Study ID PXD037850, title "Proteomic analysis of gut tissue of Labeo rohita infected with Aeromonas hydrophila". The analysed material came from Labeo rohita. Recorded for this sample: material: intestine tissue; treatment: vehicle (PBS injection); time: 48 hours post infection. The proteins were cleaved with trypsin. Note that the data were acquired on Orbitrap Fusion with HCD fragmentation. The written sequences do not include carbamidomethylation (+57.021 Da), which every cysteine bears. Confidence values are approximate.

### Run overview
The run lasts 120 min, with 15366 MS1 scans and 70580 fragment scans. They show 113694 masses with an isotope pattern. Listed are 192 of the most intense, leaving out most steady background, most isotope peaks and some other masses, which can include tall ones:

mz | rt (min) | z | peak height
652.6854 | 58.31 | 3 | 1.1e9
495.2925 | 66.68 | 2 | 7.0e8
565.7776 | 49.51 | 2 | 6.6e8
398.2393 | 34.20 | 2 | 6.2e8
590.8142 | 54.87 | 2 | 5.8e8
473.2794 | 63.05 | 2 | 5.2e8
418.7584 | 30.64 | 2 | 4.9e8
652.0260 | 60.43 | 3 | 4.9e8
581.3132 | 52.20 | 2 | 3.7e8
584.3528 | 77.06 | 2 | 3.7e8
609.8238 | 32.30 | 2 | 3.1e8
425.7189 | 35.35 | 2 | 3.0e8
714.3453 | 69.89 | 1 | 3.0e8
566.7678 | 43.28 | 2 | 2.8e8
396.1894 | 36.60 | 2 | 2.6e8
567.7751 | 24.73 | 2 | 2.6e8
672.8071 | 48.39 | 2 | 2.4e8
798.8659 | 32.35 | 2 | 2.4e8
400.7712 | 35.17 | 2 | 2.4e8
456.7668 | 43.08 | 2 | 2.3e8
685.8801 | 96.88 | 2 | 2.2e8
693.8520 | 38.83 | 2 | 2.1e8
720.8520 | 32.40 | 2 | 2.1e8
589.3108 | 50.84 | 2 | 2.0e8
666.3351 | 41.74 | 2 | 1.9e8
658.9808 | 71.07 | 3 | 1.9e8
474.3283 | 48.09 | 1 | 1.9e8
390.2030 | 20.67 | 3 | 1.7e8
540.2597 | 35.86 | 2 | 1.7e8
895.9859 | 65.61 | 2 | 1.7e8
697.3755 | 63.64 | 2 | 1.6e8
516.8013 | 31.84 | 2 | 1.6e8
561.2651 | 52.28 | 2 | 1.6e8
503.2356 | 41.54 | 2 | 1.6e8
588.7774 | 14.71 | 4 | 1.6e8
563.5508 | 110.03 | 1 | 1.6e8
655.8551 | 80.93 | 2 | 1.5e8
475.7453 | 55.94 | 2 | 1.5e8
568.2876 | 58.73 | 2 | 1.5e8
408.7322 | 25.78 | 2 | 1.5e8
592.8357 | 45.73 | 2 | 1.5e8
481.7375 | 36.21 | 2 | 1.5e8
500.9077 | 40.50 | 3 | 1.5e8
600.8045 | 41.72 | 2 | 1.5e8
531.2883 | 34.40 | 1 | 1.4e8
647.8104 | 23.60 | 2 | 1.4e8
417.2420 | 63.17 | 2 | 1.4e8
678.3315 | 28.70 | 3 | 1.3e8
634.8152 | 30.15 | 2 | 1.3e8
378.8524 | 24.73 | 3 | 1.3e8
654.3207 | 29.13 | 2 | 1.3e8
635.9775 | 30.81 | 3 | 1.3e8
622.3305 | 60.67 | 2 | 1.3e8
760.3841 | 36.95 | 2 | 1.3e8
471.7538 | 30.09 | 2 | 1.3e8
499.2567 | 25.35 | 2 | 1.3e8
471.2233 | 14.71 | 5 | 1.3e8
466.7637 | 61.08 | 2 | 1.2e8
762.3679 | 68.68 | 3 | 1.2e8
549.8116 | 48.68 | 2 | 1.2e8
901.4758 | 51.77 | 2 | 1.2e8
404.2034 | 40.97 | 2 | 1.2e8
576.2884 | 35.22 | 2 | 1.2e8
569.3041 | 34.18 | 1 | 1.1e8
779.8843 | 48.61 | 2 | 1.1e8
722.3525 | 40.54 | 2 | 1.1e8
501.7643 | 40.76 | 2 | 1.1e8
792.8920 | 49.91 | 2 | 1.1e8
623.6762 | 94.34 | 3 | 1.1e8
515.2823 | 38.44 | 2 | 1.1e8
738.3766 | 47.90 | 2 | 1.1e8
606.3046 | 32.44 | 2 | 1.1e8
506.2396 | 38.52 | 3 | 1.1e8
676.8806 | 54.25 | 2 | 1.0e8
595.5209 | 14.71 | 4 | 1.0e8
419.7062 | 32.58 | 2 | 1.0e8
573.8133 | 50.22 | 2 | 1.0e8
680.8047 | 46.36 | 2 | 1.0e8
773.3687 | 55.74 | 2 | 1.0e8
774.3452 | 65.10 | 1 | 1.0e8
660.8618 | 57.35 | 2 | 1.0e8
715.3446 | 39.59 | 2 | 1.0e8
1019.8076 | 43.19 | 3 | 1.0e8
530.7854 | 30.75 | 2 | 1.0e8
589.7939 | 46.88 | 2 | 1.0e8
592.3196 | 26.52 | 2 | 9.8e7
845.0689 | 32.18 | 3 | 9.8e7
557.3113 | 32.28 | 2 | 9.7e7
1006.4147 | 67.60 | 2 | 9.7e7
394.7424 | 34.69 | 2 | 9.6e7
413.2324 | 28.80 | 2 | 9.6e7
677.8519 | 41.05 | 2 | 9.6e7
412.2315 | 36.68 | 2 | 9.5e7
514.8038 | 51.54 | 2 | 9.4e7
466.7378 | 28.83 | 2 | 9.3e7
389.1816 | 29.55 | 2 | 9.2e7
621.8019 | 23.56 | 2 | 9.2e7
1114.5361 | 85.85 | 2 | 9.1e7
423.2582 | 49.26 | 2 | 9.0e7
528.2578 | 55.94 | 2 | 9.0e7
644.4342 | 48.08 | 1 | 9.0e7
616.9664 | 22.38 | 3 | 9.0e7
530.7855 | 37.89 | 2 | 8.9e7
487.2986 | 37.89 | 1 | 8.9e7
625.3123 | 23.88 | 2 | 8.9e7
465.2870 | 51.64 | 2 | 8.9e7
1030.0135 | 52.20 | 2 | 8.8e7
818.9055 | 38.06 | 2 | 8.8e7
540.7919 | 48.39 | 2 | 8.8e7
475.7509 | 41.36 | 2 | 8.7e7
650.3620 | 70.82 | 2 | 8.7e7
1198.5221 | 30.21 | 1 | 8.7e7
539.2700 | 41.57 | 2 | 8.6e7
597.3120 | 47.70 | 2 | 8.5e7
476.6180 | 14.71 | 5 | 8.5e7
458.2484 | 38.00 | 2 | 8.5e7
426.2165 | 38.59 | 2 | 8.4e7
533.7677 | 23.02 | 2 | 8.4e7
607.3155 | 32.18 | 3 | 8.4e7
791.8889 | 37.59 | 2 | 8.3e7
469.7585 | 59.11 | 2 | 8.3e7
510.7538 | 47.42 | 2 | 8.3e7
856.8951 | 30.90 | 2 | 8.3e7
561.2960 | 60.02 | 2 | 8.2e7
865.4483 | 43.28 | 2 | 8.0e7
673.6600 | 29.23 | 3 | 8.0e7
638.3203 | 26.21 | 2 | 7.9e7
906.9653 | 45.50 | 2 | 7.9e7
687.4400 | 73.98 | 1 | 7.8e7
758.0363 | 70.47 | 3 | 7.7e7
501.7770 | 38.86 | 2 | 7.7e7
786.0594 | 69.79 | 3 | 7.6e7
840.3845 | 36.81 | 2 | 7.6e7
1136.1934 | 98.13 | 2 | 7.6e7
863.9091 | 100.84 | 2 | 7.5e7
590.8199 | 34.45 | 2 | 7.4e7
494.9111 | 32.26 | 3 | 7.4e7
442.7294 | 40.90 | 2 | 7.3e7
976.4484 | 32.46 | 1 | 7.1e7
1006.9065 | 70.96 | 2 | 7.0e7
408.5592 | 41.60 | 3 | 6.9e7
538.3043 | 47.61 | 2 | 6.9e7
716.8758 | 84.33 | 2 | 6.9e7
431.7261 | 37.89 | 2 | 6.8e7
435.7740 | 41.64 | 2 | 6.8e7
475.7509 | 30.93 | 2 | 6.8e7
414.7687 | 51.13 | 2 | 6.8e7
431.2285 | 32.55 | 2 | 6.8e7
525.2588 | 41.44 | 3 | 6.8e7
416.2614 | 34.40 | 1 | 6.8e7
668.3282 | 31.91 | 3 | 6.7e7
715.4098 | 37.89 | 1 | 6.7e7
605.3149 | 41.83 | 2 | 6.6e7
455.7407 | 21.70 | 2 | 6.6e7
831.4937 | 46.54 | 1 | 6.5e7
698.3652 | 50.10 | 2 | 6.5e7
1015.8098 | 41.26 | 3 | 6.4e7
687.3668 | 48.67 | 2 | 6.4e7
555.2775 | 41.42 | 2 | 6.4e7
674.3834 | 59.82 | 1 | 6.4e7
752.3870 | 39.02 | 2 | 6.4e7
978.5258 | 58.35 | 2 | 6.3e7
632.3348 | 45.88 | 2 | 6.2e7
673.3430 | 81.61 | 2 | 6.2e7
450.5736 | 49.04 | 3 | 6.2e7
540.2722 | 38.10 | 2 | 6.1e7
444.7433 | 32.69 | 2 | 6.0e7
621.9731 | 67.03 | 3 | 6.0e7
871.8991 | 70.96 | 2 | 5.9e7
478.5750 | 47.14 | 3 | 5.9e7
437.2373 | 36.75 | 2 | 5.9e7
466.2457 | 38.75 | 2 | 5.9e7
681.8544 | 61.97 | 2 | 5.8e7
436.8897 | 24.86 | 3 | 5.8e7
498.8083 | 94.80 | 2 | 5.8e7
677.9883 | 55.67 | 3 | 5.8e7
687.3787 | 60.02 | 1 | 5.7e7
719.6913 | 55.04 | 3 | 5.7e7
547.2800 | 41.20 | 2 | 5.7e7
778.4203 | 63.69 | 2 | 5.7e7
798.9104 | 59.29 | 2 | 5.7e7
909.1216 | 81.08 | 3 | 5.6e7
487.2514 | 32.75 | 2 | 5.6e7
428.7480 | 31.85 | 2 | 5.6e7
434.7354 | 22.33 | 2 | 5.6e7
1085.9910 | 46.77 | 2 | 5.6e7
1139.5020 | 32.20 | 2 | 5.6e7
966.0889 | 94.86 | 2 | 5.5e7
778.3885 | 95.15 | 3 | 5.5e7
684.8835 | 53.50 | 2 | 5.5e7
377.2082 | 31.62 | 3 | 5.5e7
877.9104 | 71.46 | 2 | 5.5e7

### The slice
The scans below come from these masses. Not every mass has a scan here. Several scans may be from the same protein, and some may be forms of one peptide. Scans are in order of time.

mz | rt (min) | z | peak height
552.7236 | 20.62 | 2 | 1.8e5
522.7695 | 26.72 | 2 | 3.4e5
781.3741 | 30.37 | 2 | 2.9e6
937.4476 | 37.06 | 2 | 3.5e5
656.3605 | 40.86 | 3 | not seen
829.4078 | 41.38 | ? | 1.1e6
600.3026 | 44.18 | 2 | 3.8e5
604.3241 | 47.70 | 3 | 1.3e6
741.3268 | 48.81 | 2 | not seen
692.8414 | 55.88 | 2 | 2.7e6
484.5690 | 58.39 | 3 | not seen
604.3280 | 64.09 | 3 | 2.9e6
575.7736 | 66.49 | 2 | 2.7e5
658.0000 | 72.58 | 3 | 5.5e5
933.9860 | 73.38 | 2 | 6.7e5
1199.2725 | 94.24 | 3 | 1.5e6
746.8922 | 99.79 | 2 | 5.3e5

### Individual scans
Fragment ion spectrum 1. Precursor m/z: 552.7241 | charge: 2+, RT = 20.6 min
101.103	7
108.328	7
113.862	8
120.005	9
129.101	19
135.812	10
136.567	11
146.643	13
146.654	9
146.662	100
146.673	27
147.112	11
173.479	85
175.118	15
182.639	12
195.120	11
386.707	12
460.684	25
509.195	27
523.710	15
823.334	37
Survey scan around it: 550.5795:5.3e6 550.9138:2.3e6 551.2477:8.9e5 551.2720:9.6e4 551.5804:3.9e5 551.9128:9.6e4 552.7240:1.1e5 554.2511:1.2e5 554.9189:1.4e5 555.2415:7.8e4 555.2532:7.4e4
Sequence: none found

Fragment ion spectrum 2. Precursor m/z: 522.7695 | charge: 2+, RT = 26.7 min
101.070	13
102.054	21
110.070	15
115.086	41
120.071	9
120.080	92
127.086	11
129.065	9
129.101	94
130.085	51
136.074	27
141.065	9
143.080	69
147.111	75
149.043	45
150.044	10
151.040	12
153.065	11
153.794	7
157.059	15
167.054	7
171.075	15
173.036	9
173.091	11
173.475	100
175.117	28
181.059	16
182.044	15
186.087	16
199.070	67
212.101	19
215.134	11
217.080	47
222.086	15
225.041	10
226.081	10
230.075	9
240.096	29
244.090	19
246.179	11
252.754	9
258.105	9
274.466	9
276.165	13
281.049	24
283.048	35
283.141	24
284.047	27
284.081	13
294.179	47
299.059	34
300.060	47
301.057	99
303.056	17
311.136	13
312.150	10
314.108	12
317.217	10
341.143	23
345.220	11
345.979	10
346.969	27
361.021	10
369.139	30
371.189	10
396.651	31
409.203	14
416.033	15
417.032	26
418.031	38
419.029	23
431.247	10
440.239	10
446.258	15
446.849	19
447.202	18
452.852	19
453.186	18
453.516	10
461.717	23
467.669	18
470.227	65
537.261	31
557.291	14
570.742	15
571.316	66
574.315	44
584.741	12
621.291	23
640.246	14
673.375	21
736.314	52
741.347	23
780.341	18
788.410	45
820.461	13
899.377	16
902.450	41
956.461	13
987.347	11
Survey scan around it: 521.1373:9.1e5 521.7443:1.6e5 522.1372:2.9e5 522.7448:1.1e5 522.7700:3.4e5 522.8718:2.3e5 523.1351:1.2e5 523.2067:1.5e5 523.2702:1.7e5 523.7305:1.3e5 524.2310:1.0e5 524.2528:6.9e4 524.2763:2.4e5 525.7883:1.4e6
Sequence: AANDVQEAVK, high
Protein: Carboxypeptidase (H4Q32_009985, A0ABQ8MTX2)
Annotated peaks: 129.101 (y1-H2O); 147.111 (y1); 143.080 (b2); 130.085 (y1-NH3); 788.410 (y7); 574.315 (y5); 115.086 (a2); 902.450 (y8); 240.096 (b3-NH3); 673.375 (y6); 102.054 (imm. E); 446.258 (y4); 557.291 (y5-NH3); 956.461 (y9-NH3); 101.070 (imm. Q); 246.179 (y2); 317.217 (y3)

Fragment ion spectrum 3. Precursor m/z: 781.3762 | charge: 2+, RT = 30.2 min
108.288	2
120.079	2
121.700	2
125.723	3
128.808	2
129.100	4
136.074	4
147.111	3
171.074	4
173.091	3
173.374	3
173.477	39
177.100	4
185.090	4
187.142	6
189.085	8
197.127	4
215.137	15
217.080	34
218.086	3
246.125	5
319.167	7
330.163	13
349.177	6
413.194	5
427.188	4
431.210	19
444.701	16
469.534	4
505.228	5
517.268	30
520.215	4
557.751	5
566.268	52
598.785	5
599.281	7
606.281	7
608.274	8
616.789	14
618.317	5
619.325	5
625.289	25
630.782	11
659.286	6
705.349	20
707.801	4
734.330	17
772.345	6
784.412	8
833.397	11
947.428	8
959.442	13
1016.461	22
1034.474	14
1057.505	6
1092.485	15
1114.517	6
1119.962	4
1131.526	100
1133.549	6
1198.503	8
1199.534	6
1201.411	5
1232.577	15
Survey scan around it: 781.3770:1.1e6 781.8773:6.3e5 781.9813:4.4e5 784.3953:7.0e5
Sequence: SEITPSNQSTPASSR, high
Protein: Spectrin beta chain, non-erythrocytic 1-like (ROHU_035131, A0A498LHV0)
Annotated peaks: 1131.526 (y11); 566.268 (y11^2); 217.080 (b2); 517.268 (y5); 1016.461 (y10-H2O); 705.349 (y7); 431.210 (b4); 215.137 (internal IT); 1232.577 (y12); 1034.474 (y10); 616.789 (y12^2); 330.163 (b3); 833.397 (y8); 608.274 (y12-NH3^2); 189.085 (a2); 187.142 (internal IT-CO); 349.177 (y3); 557.751 (y11-NH3^2); 413.194 (b4-H2O); 618.317 (y6); 427.188 (internal PSNQ); 185.090 (internal PS); 197.127 (internal IT-H2O)

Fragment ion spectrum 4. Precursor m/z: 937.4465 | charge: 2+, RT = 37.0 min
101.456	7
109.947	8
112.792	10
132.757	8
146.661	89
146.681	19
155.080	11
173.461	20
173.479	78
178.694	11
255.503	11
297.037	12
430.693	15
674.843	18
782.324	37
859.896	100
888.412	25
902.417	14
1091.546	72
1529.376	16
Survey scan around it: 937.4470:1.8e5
Sequence: unknown

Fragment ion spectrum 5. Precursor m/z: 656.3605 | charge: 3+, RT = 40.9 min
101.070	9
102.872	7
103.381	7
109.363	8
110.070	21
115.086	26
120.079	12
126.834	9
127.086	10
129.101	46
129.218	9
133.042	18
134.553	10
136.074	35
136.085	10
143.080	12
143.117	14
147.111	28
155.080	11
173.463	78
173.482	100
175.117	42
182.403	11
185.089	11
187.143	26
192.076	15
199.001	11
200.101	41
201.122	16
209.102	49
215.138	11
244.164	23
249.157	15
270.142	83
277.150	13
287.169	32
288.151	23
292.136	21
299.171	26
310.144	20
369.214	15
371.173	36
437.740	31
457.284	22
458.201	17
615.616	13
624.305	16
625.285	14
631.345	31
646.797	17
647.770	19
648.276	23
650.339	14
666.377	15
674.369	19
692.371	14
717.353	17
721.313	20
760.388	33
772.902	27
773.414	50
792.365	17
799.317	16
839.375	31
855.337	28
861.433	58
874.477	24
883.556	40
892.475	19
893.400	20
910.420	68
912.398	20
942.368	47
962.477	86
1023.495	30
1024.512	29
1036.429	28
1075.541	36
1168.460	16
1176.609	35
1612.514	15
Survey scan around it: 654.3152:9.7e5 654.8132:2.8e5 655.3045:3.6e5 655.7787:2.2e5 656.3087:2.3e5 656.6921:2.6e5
Sequence: AHTLPATVTLTTESSPGKR, fairly high
Protein: Spectrin beta chain, non-erythrocytic 1-like (ROHU_035131, A0A498LHV0)
Annotated peaks: 962.477 (y9); 270.142 (internal PAT); 861.433 (y8); 773.414 (b8-H2O); 209.102 (b2); 175.117 (y1); 1176.609 (y11); 760.388 (y7); 631.345 (y6); 437.740 (b9-H2O^2); 772.902 (y15^2); 874.477 (b9-H2O); 457.284 (y4); 292.136 (b3-H2O); 110.070 (imm. H); 310.144 (b3); 892.475 (b9); 692.371 (b7)
Probable co-eluting peptide: SSIIANSQEAYK (2+, m/z 655.83): 147.111 (y1); 288.151 (b3); 839.375 (y7); 910.420 (y8); 1023.495 (y9)

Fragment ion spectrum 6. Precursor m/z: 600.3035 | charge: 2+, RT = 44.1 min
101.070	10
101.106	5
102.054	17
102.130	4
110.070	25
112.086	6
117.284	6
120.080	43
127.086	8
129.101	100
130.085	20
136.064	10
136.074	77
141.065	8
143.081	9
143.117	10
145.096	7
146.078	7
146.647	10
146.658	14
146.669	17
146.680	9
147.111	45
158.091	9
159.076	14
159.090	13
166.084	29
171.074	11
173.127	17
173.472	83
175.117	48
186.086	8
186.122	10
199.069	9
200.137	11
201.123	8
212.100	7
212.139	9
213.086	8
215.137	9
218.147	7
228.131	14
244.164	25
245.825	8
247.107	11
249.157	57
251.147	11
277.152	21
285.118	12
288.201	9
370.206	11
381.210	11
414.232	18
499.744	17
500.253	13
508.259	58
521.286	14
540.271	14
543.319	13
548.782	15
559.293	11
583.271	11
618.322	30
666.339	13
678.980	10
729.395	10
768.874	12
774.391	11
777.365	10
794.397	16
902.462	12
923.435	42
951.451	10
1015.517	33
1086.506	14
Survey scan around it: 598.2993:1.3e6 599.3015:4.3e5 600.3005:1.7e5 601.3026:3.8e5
Sequence: LYEQADVYAK, high
Protein: Exocyst complex component Sec8 (ROHU_026571, A0A498MEI4)
Annotated peaks: 129.101 (y1-H2O); 136.074 (imm. Y); 249.157 (a2); 147.111 (y1); 923.435 (y8); 277.152 (b2); 130.085 (y1-NH3); 102.054 (imm. E); 794.397 (y7); 1086.506 (y9); 666.339 (y6); 200.137 (y2-H2O); 381.210 (y3); 101.070 (imm. Q); 777.365 (y7-NH3); 201.123 (y2-NH3); 218.147 (y2); 101.106 (imm. K)

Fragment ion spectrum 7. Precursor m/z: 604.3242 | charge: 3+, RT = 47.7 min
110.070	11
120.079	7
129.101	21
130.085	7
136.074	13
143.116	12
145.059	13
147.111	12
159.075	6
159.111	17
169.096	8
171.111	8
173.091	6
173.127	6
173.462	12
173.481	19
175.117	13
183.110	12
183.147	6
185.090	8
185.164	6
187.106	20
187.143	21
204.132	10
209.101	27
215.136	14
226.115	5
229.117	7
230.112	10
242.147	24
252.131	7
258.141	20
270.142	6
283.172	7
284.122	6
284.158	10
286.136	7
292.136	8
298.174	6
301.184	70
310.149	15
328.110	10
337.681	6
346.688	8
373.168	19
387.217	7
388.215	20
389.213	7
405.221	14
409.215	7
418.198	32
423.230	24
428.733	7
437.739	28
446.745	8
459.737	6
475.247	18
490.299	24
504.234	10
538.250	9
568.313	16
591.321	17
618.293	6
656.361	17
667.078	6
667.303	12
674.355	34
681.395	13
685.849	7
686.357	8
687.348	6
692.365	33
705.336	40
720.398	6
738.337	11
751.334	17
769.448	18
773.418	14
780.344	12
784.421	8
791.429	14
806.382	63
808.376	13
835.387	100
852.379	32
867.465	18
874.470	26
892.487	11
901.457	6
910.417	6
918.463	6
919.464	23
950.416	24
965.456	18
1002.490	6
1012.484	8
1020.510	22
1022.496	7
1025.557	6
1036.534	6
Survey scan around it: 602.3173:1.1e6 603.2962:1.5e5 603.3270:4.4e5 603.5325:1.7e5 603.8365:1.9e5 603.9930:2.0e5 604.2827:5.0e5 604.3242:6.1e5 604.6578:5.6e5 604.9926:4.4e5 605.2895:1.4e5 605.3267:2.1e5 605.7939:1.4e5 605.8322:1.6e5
Against scan 5, this peptide measures about 156.11 Da lighter. Recurring here: scan 5's b2, b3, b7 and b9. Shifted by that mass: that scan's y6 to 475.247 (y5 here), y8 to 705.336 (y7 here), y9 to 806.382 (y8 here), y11 to 1020.510 (y10 here).
Sequence: AHTLPATVTLTTESSPGK, high
Protein: Spectrin beta chain, non-erythrocytic 1-like (ROHU_035131, A0A498LHV0)
Annotated peaks: 301.184 (y3); 806.382 (y8); 705.336 (y7); 674.355 (b7-H2O); 692.365 (b7); 437.739 (b9-H2O^2); 209.101 (b2); 874.470 (b9-H2O); 423.230 (b4); 919.464 (y9); 1020.510 (y10); 129.101 (y1-H2O); 187.143 (internal TL-CO); 187.106 (y2-NH3); 388.215 (y4); 475.247 (y5); 591.321 (b6); 310.149 (b3); 215.136 (internal TL); 773.418 (b8-H2O); 405.221 (b4-H2O); 791.429 (b8); 147.111 (y1); 110.070 (imm. H); 892.487 (b9); 204.132 (y2); 284.158 (y3-NH3); 292.136 (b3-H2O); 686.357 (y14-H2O^2 M+1); 446.745 (b9^2); 185.090 (internal SP); 346.688 (b7^2); 169.096 (internal PA); 685.849 (y14-H2O^2); 387.217 (b8-H2O^2); 130.085 (y1-NH3); 252.131 (internal PAT-H2O); 283.172 (y3-H2O); 337.681 (b7-H2O^2); 270.142 (internal PAT); 173.091 (internal AT); 901.457 (y9-H2O)

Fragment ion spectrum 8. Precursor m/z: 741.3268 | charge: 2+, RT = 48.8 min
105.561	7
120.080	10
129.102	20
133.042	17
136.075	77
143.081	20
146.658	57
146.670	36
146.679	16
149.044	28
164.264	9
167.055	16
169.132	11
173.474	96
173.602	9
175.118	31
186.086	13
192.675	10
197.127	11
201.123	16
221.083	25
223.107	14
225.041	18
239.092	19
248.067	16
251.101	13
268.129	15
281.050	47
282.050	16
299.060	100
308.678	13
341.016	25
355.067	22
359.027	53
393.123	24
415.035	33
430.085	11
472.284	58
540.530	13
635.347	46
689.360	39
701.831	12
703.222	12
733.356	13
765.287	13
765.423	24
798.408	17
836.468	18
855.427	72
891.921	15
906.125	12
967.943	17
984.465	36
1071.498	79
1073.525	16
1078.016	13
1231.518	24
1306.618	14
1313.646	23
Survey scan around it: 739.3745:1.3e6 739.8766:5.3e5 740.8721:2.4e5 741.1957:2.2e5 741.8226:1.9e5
Sequence: YSCSEGYYPTVR, fairly high
Protein: C3/C5 convertase (H4Q32_027376, A0ABQ8KZF9)
Annotated peaks: 1071.498 (y9); 136.075 (imm. Y); 855.427 (y7); 472.284 (y4); 635.347 (y5); 984.465 (y8); 175.118 (y1); 1231.518 (y10); 393.123 (b3-H2O); 133.042 (imm. C(cam)); 798.408 (y6); 223.107 (a2); 251.101 (b2)

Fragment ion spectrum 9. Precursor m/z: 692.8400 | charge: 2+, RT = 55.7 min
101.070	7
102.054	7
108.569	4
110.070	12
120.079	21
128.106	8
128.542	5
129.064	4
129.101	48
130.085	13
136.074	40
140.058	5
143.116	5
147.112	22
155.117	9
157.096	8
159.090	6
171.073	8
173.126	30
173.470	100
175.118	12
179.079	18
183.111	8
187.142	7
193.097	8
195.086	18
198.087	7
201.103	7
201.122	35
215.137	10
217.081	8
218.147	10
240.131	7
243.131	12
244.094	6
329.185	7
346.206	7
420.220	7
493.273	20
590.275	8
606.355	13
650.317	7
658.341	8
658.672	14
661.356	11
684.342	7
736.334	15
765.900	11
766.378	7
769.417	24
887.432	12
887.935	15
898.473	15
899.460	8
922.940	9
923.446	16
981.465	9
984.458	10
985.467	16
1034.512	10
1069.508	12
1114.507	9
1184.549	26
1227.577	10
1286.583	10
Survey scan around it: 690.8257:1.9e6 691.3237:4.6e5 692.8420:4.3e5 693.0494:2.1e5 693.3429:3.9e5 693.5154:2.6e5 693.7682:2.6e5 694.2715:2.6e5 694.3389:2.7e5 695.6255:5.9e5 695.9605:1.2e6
Sequence: VTDGNEYLFQAK, high
Protein: Spectrin beta chain, non-erythrocytic 1-like (ROHU_035131, A0A498LHV0)
Annotated peaks: 129.101 (y1-H2O); 136.074 (imm. Y); 201.122 (b2); 173.126 (a2); 1184.549 (y10); 769.417 (y6); 147.112 (y1); 120.079 (imm. F); 493.273 (y4); 606.355 (y5); 130.085 (y1-NH3); 218.147 (y2); 183.111 (b2-H2O); 101.070 (imm. Q); 102.054 (imm. E); 346.206 (y3)

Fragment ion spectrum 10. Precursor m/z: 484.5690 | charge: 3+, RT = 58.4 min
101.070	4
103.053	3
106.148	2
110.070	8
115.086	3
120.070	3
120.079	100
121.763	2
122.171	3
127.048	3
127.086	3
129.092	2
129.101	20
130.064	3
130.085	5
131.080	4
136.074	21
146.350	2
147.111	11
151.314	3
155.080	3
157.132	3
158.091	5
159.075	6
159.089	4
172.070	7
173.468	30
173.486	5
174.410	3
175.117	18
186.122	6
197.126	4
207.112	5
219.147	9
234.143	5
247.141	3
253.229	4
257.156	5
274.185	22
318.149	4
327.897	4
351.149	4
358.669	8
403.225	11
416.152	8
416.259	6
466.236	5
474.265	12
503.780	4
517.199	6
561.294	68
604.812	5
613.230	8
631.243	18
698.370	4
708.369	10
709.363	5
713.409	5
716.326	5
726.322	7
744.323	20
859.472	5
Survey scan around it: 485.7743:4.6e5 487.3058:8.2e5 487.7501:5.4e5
Sequence: DYHTNLFSAEVR, high
Protein: C3/C5 convertase (H4Q32_027376, A0ABQ8KZF9)
Annotated peaks: 120.079 (imm. F); 561.294 (y5); 274.185 (y2); 136.074 (imm. Y); 744.323 (b6); 631.243 (b5); 175.117 (y1); 474.265 (y4); 403.225 (y3); 708.369 (y6); 110.070 (imm. H); 613.230 (b5-H2O); 416.152 (b3); 726.322 (b6-H2O); 517.199 (b4); 159.075 (internal SA); 257.156 (y2-NH3); 158.091 (y1-NH3); 716.326 (a6); 466.236 (internal HTNL); 131.080 (internal SA-CO)

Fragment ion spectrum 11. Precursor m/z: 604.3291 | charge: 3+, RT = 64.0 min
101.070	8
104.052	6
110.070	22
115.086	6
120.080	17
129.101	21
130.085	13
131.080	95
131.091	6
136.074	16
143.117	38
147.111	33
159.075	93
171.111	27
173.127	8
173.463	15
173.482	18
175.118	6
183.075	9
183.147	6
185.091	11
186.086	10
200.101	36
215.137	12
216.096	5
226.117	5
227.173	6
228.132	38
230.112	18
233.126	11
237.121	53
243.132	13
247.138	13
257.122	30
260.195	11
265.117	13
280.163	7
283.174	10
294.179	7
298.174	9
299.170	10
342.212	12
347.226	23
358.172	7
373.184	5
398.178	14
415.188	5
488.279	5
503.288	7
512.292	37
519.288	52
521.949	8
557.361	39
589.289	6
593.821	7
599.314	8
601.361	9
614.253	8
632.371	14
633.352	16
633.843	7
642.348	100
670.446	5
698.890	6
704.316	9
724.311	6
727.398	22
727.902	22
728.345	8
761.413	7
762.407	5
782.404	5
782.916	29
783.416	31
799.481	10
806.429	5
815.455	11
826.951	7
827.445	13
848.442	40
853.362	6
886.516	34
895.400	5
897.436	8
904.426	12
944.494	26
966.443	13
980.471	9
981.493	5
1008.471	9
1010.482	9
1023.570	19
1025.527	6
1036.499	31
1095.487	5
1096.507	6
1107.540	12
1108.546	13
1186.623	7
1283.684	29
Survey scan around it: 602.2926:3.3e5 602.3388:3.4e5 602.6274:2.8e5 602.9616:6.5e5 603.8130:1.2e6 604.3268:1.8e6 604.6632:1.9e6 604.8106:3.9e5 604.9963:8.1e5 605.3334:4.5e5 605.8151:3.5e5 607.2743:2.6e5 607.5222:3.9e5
Sequence: SAAQGIPYHSEIPISLK, high
Protein: Spectrin beta chain, non-erythrocytic 1-like (ROHU_035131, A0A498LHV0)
Annotated peaks: 642.348 (y11^2); 131.080 (a2); 159.075 (b2); 557.361 (y5); 143.117 (internal GI-CO); 512.292 (y9^2); 200.101 (internal AQ); 886.516 (y8); 147.111 (y1); 783.416 (y14-NH3^2 M+1); 257.122 (internal AQG); 1283.684 (y11); 782.916 (y14-NH3^2); 171.111 (internal GI); 347.226 (y3); 110.070 (imm. H); 727.902 (y13^2 M+1); 727.398 (y13^2); 129.101 (y1-H2O); 1023.570 (y9); 230.112 (b3); 633.352 (y11-H2O^2); 136.074 (imm. Y); 398.178 (internal PYH); 827.445 (y15^2 M+1); 130.085 (y1-NH3); 243.132 (internal EI); 215.137 (internal EI-CO); 260.195 (y2); 799.481 (y7); 186.086 (internal QG); 299.170 (internal QGI); 298.174 (internal PIS); 614.253 (internal PYHSE); 101.070 (imm. Q); 633.843 (y11-NH3^2); 503.288 (y9-H2O^2); 593.821 (y10^2); 358.172 (b4); 826.951 (y15^2); 1186.623 (y10); 280.163 (internal PIS-H2O); 698.890 (y12^2); 670.446 (y6); 415.188 (b5)

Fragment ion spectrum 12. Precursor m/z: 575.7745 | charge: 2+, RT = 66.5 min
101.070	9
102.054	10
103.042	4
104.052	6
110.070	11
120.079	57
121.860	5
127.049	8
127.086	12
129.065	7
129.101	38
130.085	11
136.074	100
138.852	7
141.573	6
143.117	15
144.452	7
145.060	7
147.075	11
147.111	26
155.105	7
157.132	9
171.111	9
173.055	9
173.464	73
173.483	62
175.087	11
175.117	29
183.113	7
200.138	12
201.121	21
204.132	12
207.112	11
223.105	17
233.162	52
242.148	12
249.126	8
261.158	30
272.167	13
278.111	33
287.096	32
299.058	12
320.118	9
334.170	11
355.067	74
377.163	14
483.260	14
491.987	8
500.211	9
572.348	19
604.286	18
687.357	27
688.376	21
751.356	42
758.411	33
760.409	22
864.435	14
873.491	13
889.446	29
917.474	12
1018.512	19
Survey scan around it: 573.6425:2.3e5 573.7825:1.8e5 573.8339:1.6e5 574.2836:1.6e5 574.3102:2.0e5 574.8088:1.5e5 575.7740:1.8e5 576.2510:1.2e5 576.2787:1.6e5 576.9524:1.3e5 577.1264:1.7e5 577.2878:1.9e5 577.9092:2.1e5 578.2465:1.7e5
Sequence: DGNIFNIDDK, high
Protein: a variant or close relative of C3/C5 convertase (H4Q32_027376, A0ABQ8KZF9)
Annotated peaks: 120.079 (imm. F); 751.356 (y6); 129.101 (y1-H2O); 287.096 (b3); 147.111 (y1); 604.286 (y5); 377.163 (y3); 864.435 (y7); 130.085 (y1-NH3); 173.055 (b2); 145.060 (a2)

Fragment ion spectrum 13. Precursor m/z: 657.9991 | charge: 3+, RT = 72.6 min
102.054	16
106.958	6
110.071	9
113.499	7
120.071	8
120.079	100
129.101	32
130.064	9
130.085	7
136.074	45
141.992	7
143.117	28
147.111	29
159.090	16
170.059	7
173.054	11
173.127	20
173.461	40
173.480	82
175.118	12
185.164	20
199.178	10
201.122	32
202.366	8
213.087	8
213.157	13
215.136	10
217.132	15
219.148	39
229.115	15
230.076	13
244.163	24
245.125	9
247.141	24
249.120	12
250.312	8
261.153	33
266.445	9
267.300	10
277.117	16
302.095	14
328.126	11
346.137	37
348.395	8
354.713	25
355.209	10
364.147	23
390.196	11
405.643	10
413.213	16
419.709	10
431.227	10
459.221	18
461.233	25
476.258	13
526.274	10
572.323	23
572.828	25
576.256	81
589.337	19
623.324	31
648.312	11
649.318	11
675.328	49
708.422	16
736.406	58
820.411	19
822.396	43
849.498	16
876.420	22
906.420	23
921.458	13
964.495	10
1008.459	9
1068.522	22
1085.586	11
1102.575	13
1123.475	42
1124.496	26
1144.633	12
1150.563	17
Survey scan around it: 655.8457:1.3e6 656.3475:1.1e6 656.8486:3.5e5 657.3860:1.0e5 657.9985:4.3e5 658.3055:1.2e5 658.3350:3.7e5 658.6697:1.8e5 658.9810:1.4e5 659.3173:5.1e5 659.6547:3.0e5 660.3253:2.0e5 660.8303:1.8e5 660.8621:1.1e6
Sequence: IPHQLFIN(deam)GEFVDAEGGK, fairly high
Protein: 10-formyltetrahydrofolate dehydrogenase (H4Q32_011961, A0ABQ8ML57)
Annotated peaks: 120.079 (imm. F); 576.256 (y6); 736.406 (b6); 675.328 (y7); 822.396 (y8); 1123.475 (y11); 261.153 (y3); 129.101 (y1-H2O); 623.324 (internal PHQLF); 147.111 (y1); 461.233 (y5); 572.323 (b5-NH3); 876.420 (b16-NH3^2); 589.337 (b5); 1150.563 (b10); 849.498 (b7); 102.054 (imm. E); 302.095 (internal N(deam)GE); 476.258 (b4); 649.318 (b11^2); 390.196 (y4); 526.274 (internal HQLF); 110.071 (imm. H); 1008.459 (y10); 130.085 (y1-NH3)

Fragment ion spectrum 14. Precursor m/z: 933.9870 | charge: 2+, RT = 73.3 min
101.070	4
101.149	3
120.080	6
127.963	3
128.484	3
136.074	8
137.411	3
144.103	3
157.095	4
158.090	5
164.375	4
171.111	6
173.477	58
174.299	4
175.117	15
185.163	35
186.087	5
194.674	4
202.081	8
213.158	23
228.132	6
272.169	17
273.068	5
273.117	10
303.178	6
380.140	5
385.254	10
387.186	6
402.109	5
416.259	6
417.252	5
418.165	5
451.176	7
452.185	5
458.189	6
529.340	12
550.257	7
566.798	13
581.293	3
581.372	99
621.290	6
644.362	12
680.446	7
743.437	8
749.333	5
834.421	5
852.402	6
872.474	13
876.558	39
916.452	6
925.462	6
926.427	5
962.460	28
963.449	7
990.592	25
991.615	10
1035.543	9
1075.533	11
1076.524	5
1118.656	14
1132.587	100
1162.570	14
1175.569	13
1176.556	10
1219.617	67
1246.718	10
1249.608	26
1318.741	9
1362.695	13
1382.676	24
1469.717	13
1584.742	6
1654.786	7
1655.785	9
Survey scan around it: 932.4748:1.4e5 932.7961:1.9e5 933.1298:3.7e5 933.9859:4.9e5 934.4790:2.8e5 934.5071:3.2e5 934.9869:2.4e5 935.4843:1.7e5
Sequence: not identified

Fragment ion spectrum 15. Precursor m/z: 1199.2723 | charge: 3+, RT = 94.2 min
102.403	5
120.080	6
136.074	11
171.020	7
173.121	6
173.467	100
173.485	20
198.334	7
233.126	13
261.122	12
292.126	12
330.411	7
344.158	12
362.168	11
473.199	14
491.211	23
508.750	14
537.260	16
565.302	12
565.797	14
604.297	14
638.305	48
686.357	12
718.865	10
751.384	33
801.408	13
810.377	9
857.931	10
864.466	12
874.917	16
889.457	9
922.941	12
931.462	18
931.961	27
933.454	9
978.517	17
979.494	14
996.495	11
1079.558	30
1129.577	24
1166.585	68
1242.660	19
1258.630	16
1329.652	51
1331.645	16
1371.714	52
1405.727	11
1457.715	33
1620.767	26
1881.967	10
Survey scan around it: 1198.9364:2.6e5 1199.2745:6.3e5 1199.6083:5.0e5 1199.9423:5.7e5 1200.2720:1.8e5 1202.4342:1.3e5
Sequence: no confident match

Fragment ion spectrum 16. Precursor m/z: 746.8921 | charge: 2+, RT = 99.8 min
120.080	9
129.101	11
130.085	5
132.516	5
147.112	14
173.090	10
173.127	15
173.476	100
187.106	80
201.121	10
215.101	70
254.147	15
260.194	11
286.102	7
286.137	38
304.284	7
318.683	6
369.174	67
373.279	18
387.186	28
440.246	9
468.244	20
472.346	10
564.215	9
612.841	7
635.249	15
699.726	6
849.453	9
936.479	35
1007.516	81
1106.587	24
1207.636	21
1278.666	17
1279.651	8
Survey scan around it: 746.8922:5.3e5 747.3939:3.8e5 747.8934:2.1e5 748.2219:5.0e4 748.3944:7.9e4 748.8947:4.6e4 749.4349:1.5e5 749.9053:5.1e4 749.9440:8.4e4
Sequence: DVATVASDMMVLLK, high
Protein: Carboxypeptidase (H4Q32_009985, A0ABQ8MTX2)
Annotated peaks: 1007.516 (y9); 187.106 (a2); 215.101 (b2); 369.174 (b4-H2O); 286.137 (b3); 936.479 (y8); 387.186 (b4); 1106.587 (y10); 1207.636 (y11); 468.244 (b5-H2O); 373.279 (y3); 1278.666 (y12); 173.127 (internal TV-CO); 147.112 (y1); 260.194 (y2); 129.101 (y1-H2O); 173.090 (internal AT); 201.121 (internal TV); 472.346 (y4); 849.453 (y7); 130.085 (y1-NH3)

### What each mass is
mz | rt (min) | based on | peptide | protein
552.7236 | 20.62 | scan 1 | unlabelled | -
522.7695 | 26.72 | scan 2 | AANDVQEAVK | Carboxypeptidase (A0ABQ8MTX2)
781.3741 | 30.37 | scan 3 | SEITPSNQSTPASSR | Spectrin beta chain, non-erythrocytic 1-like (A0A498LHV0)
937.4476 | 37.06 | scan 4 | unlabelled | -
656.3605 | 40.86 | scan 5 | AHTLPATVTLTTESSPGKR | Spectrin beta chain, non-erythrocytic 1-like (A0A498LHV0)
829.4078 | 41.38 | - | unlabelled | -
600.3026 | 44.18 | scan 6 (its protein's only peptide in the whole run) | LYEQADVYAK | Exocyst complex component Sec8 (A0A498MEI4) (rests on one peptide)
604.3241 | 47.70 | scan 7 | AHTLPATVTLTTESSPGK | Spectrin beta chain, non-erythrocytic 1-like (A0A498LHV0)
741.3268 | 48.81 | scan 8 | YSCSEGYYPTVR | C3/C5 convertase (A0ABQ8KZF9)
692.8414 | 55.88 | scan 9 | VTDGNEYLFQAK | Spectrin beta chain, non-erythrocytic 1-like (A0A498LHV0)
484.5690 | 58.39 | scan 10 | DYHTNLFSAEVR | C3/C5 convertase (A0ABQ8KZF9)
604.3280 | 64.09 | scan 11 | SAAQGIPYHSEIPISLK | Spectrin beta chain, non-erythrocytic 1-like (A0A498LHV0)
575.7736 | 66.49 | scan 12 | DGNIFNIDDK | a variant or close relative of C3/C5 convertase (A0ABQ8KZF9)
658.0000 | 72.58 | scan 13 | IPHQLFIN(deam)GEFVDAEGGK | 10-formyltetrahydrofolate dehydrogenase (A0ABQ8ML57)
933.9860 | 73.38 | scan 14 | unlabelled | -
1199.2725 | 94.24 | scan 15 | unlabelled | -
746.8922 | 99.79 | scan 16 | DVATVASDMMVLLK | Carboxypeptidase (A0ABQ8MTX2)

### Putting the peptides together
- Scans 2 and 16: 2 peptides of Carboxypeptidase (H4Q32_009985, A0ABQ8MTX2). These scans cover residues 175-188 and 274-283 of its 492 residues.
- Scans 3, 5, 7, 9 and 11: 5 peptides of Spectrin beta chain, non-erythrocytic 1-like (ROHU_035131, A0A498LHV0). These scans cover residues 9-25, 46-57 and 82-115 of its 135 residues.
- Scans 8, 10 and 12: 3 peptides of C3/C5 convertase (H4Q32_027376, A0ABQ8KZF9) or of its close relatives.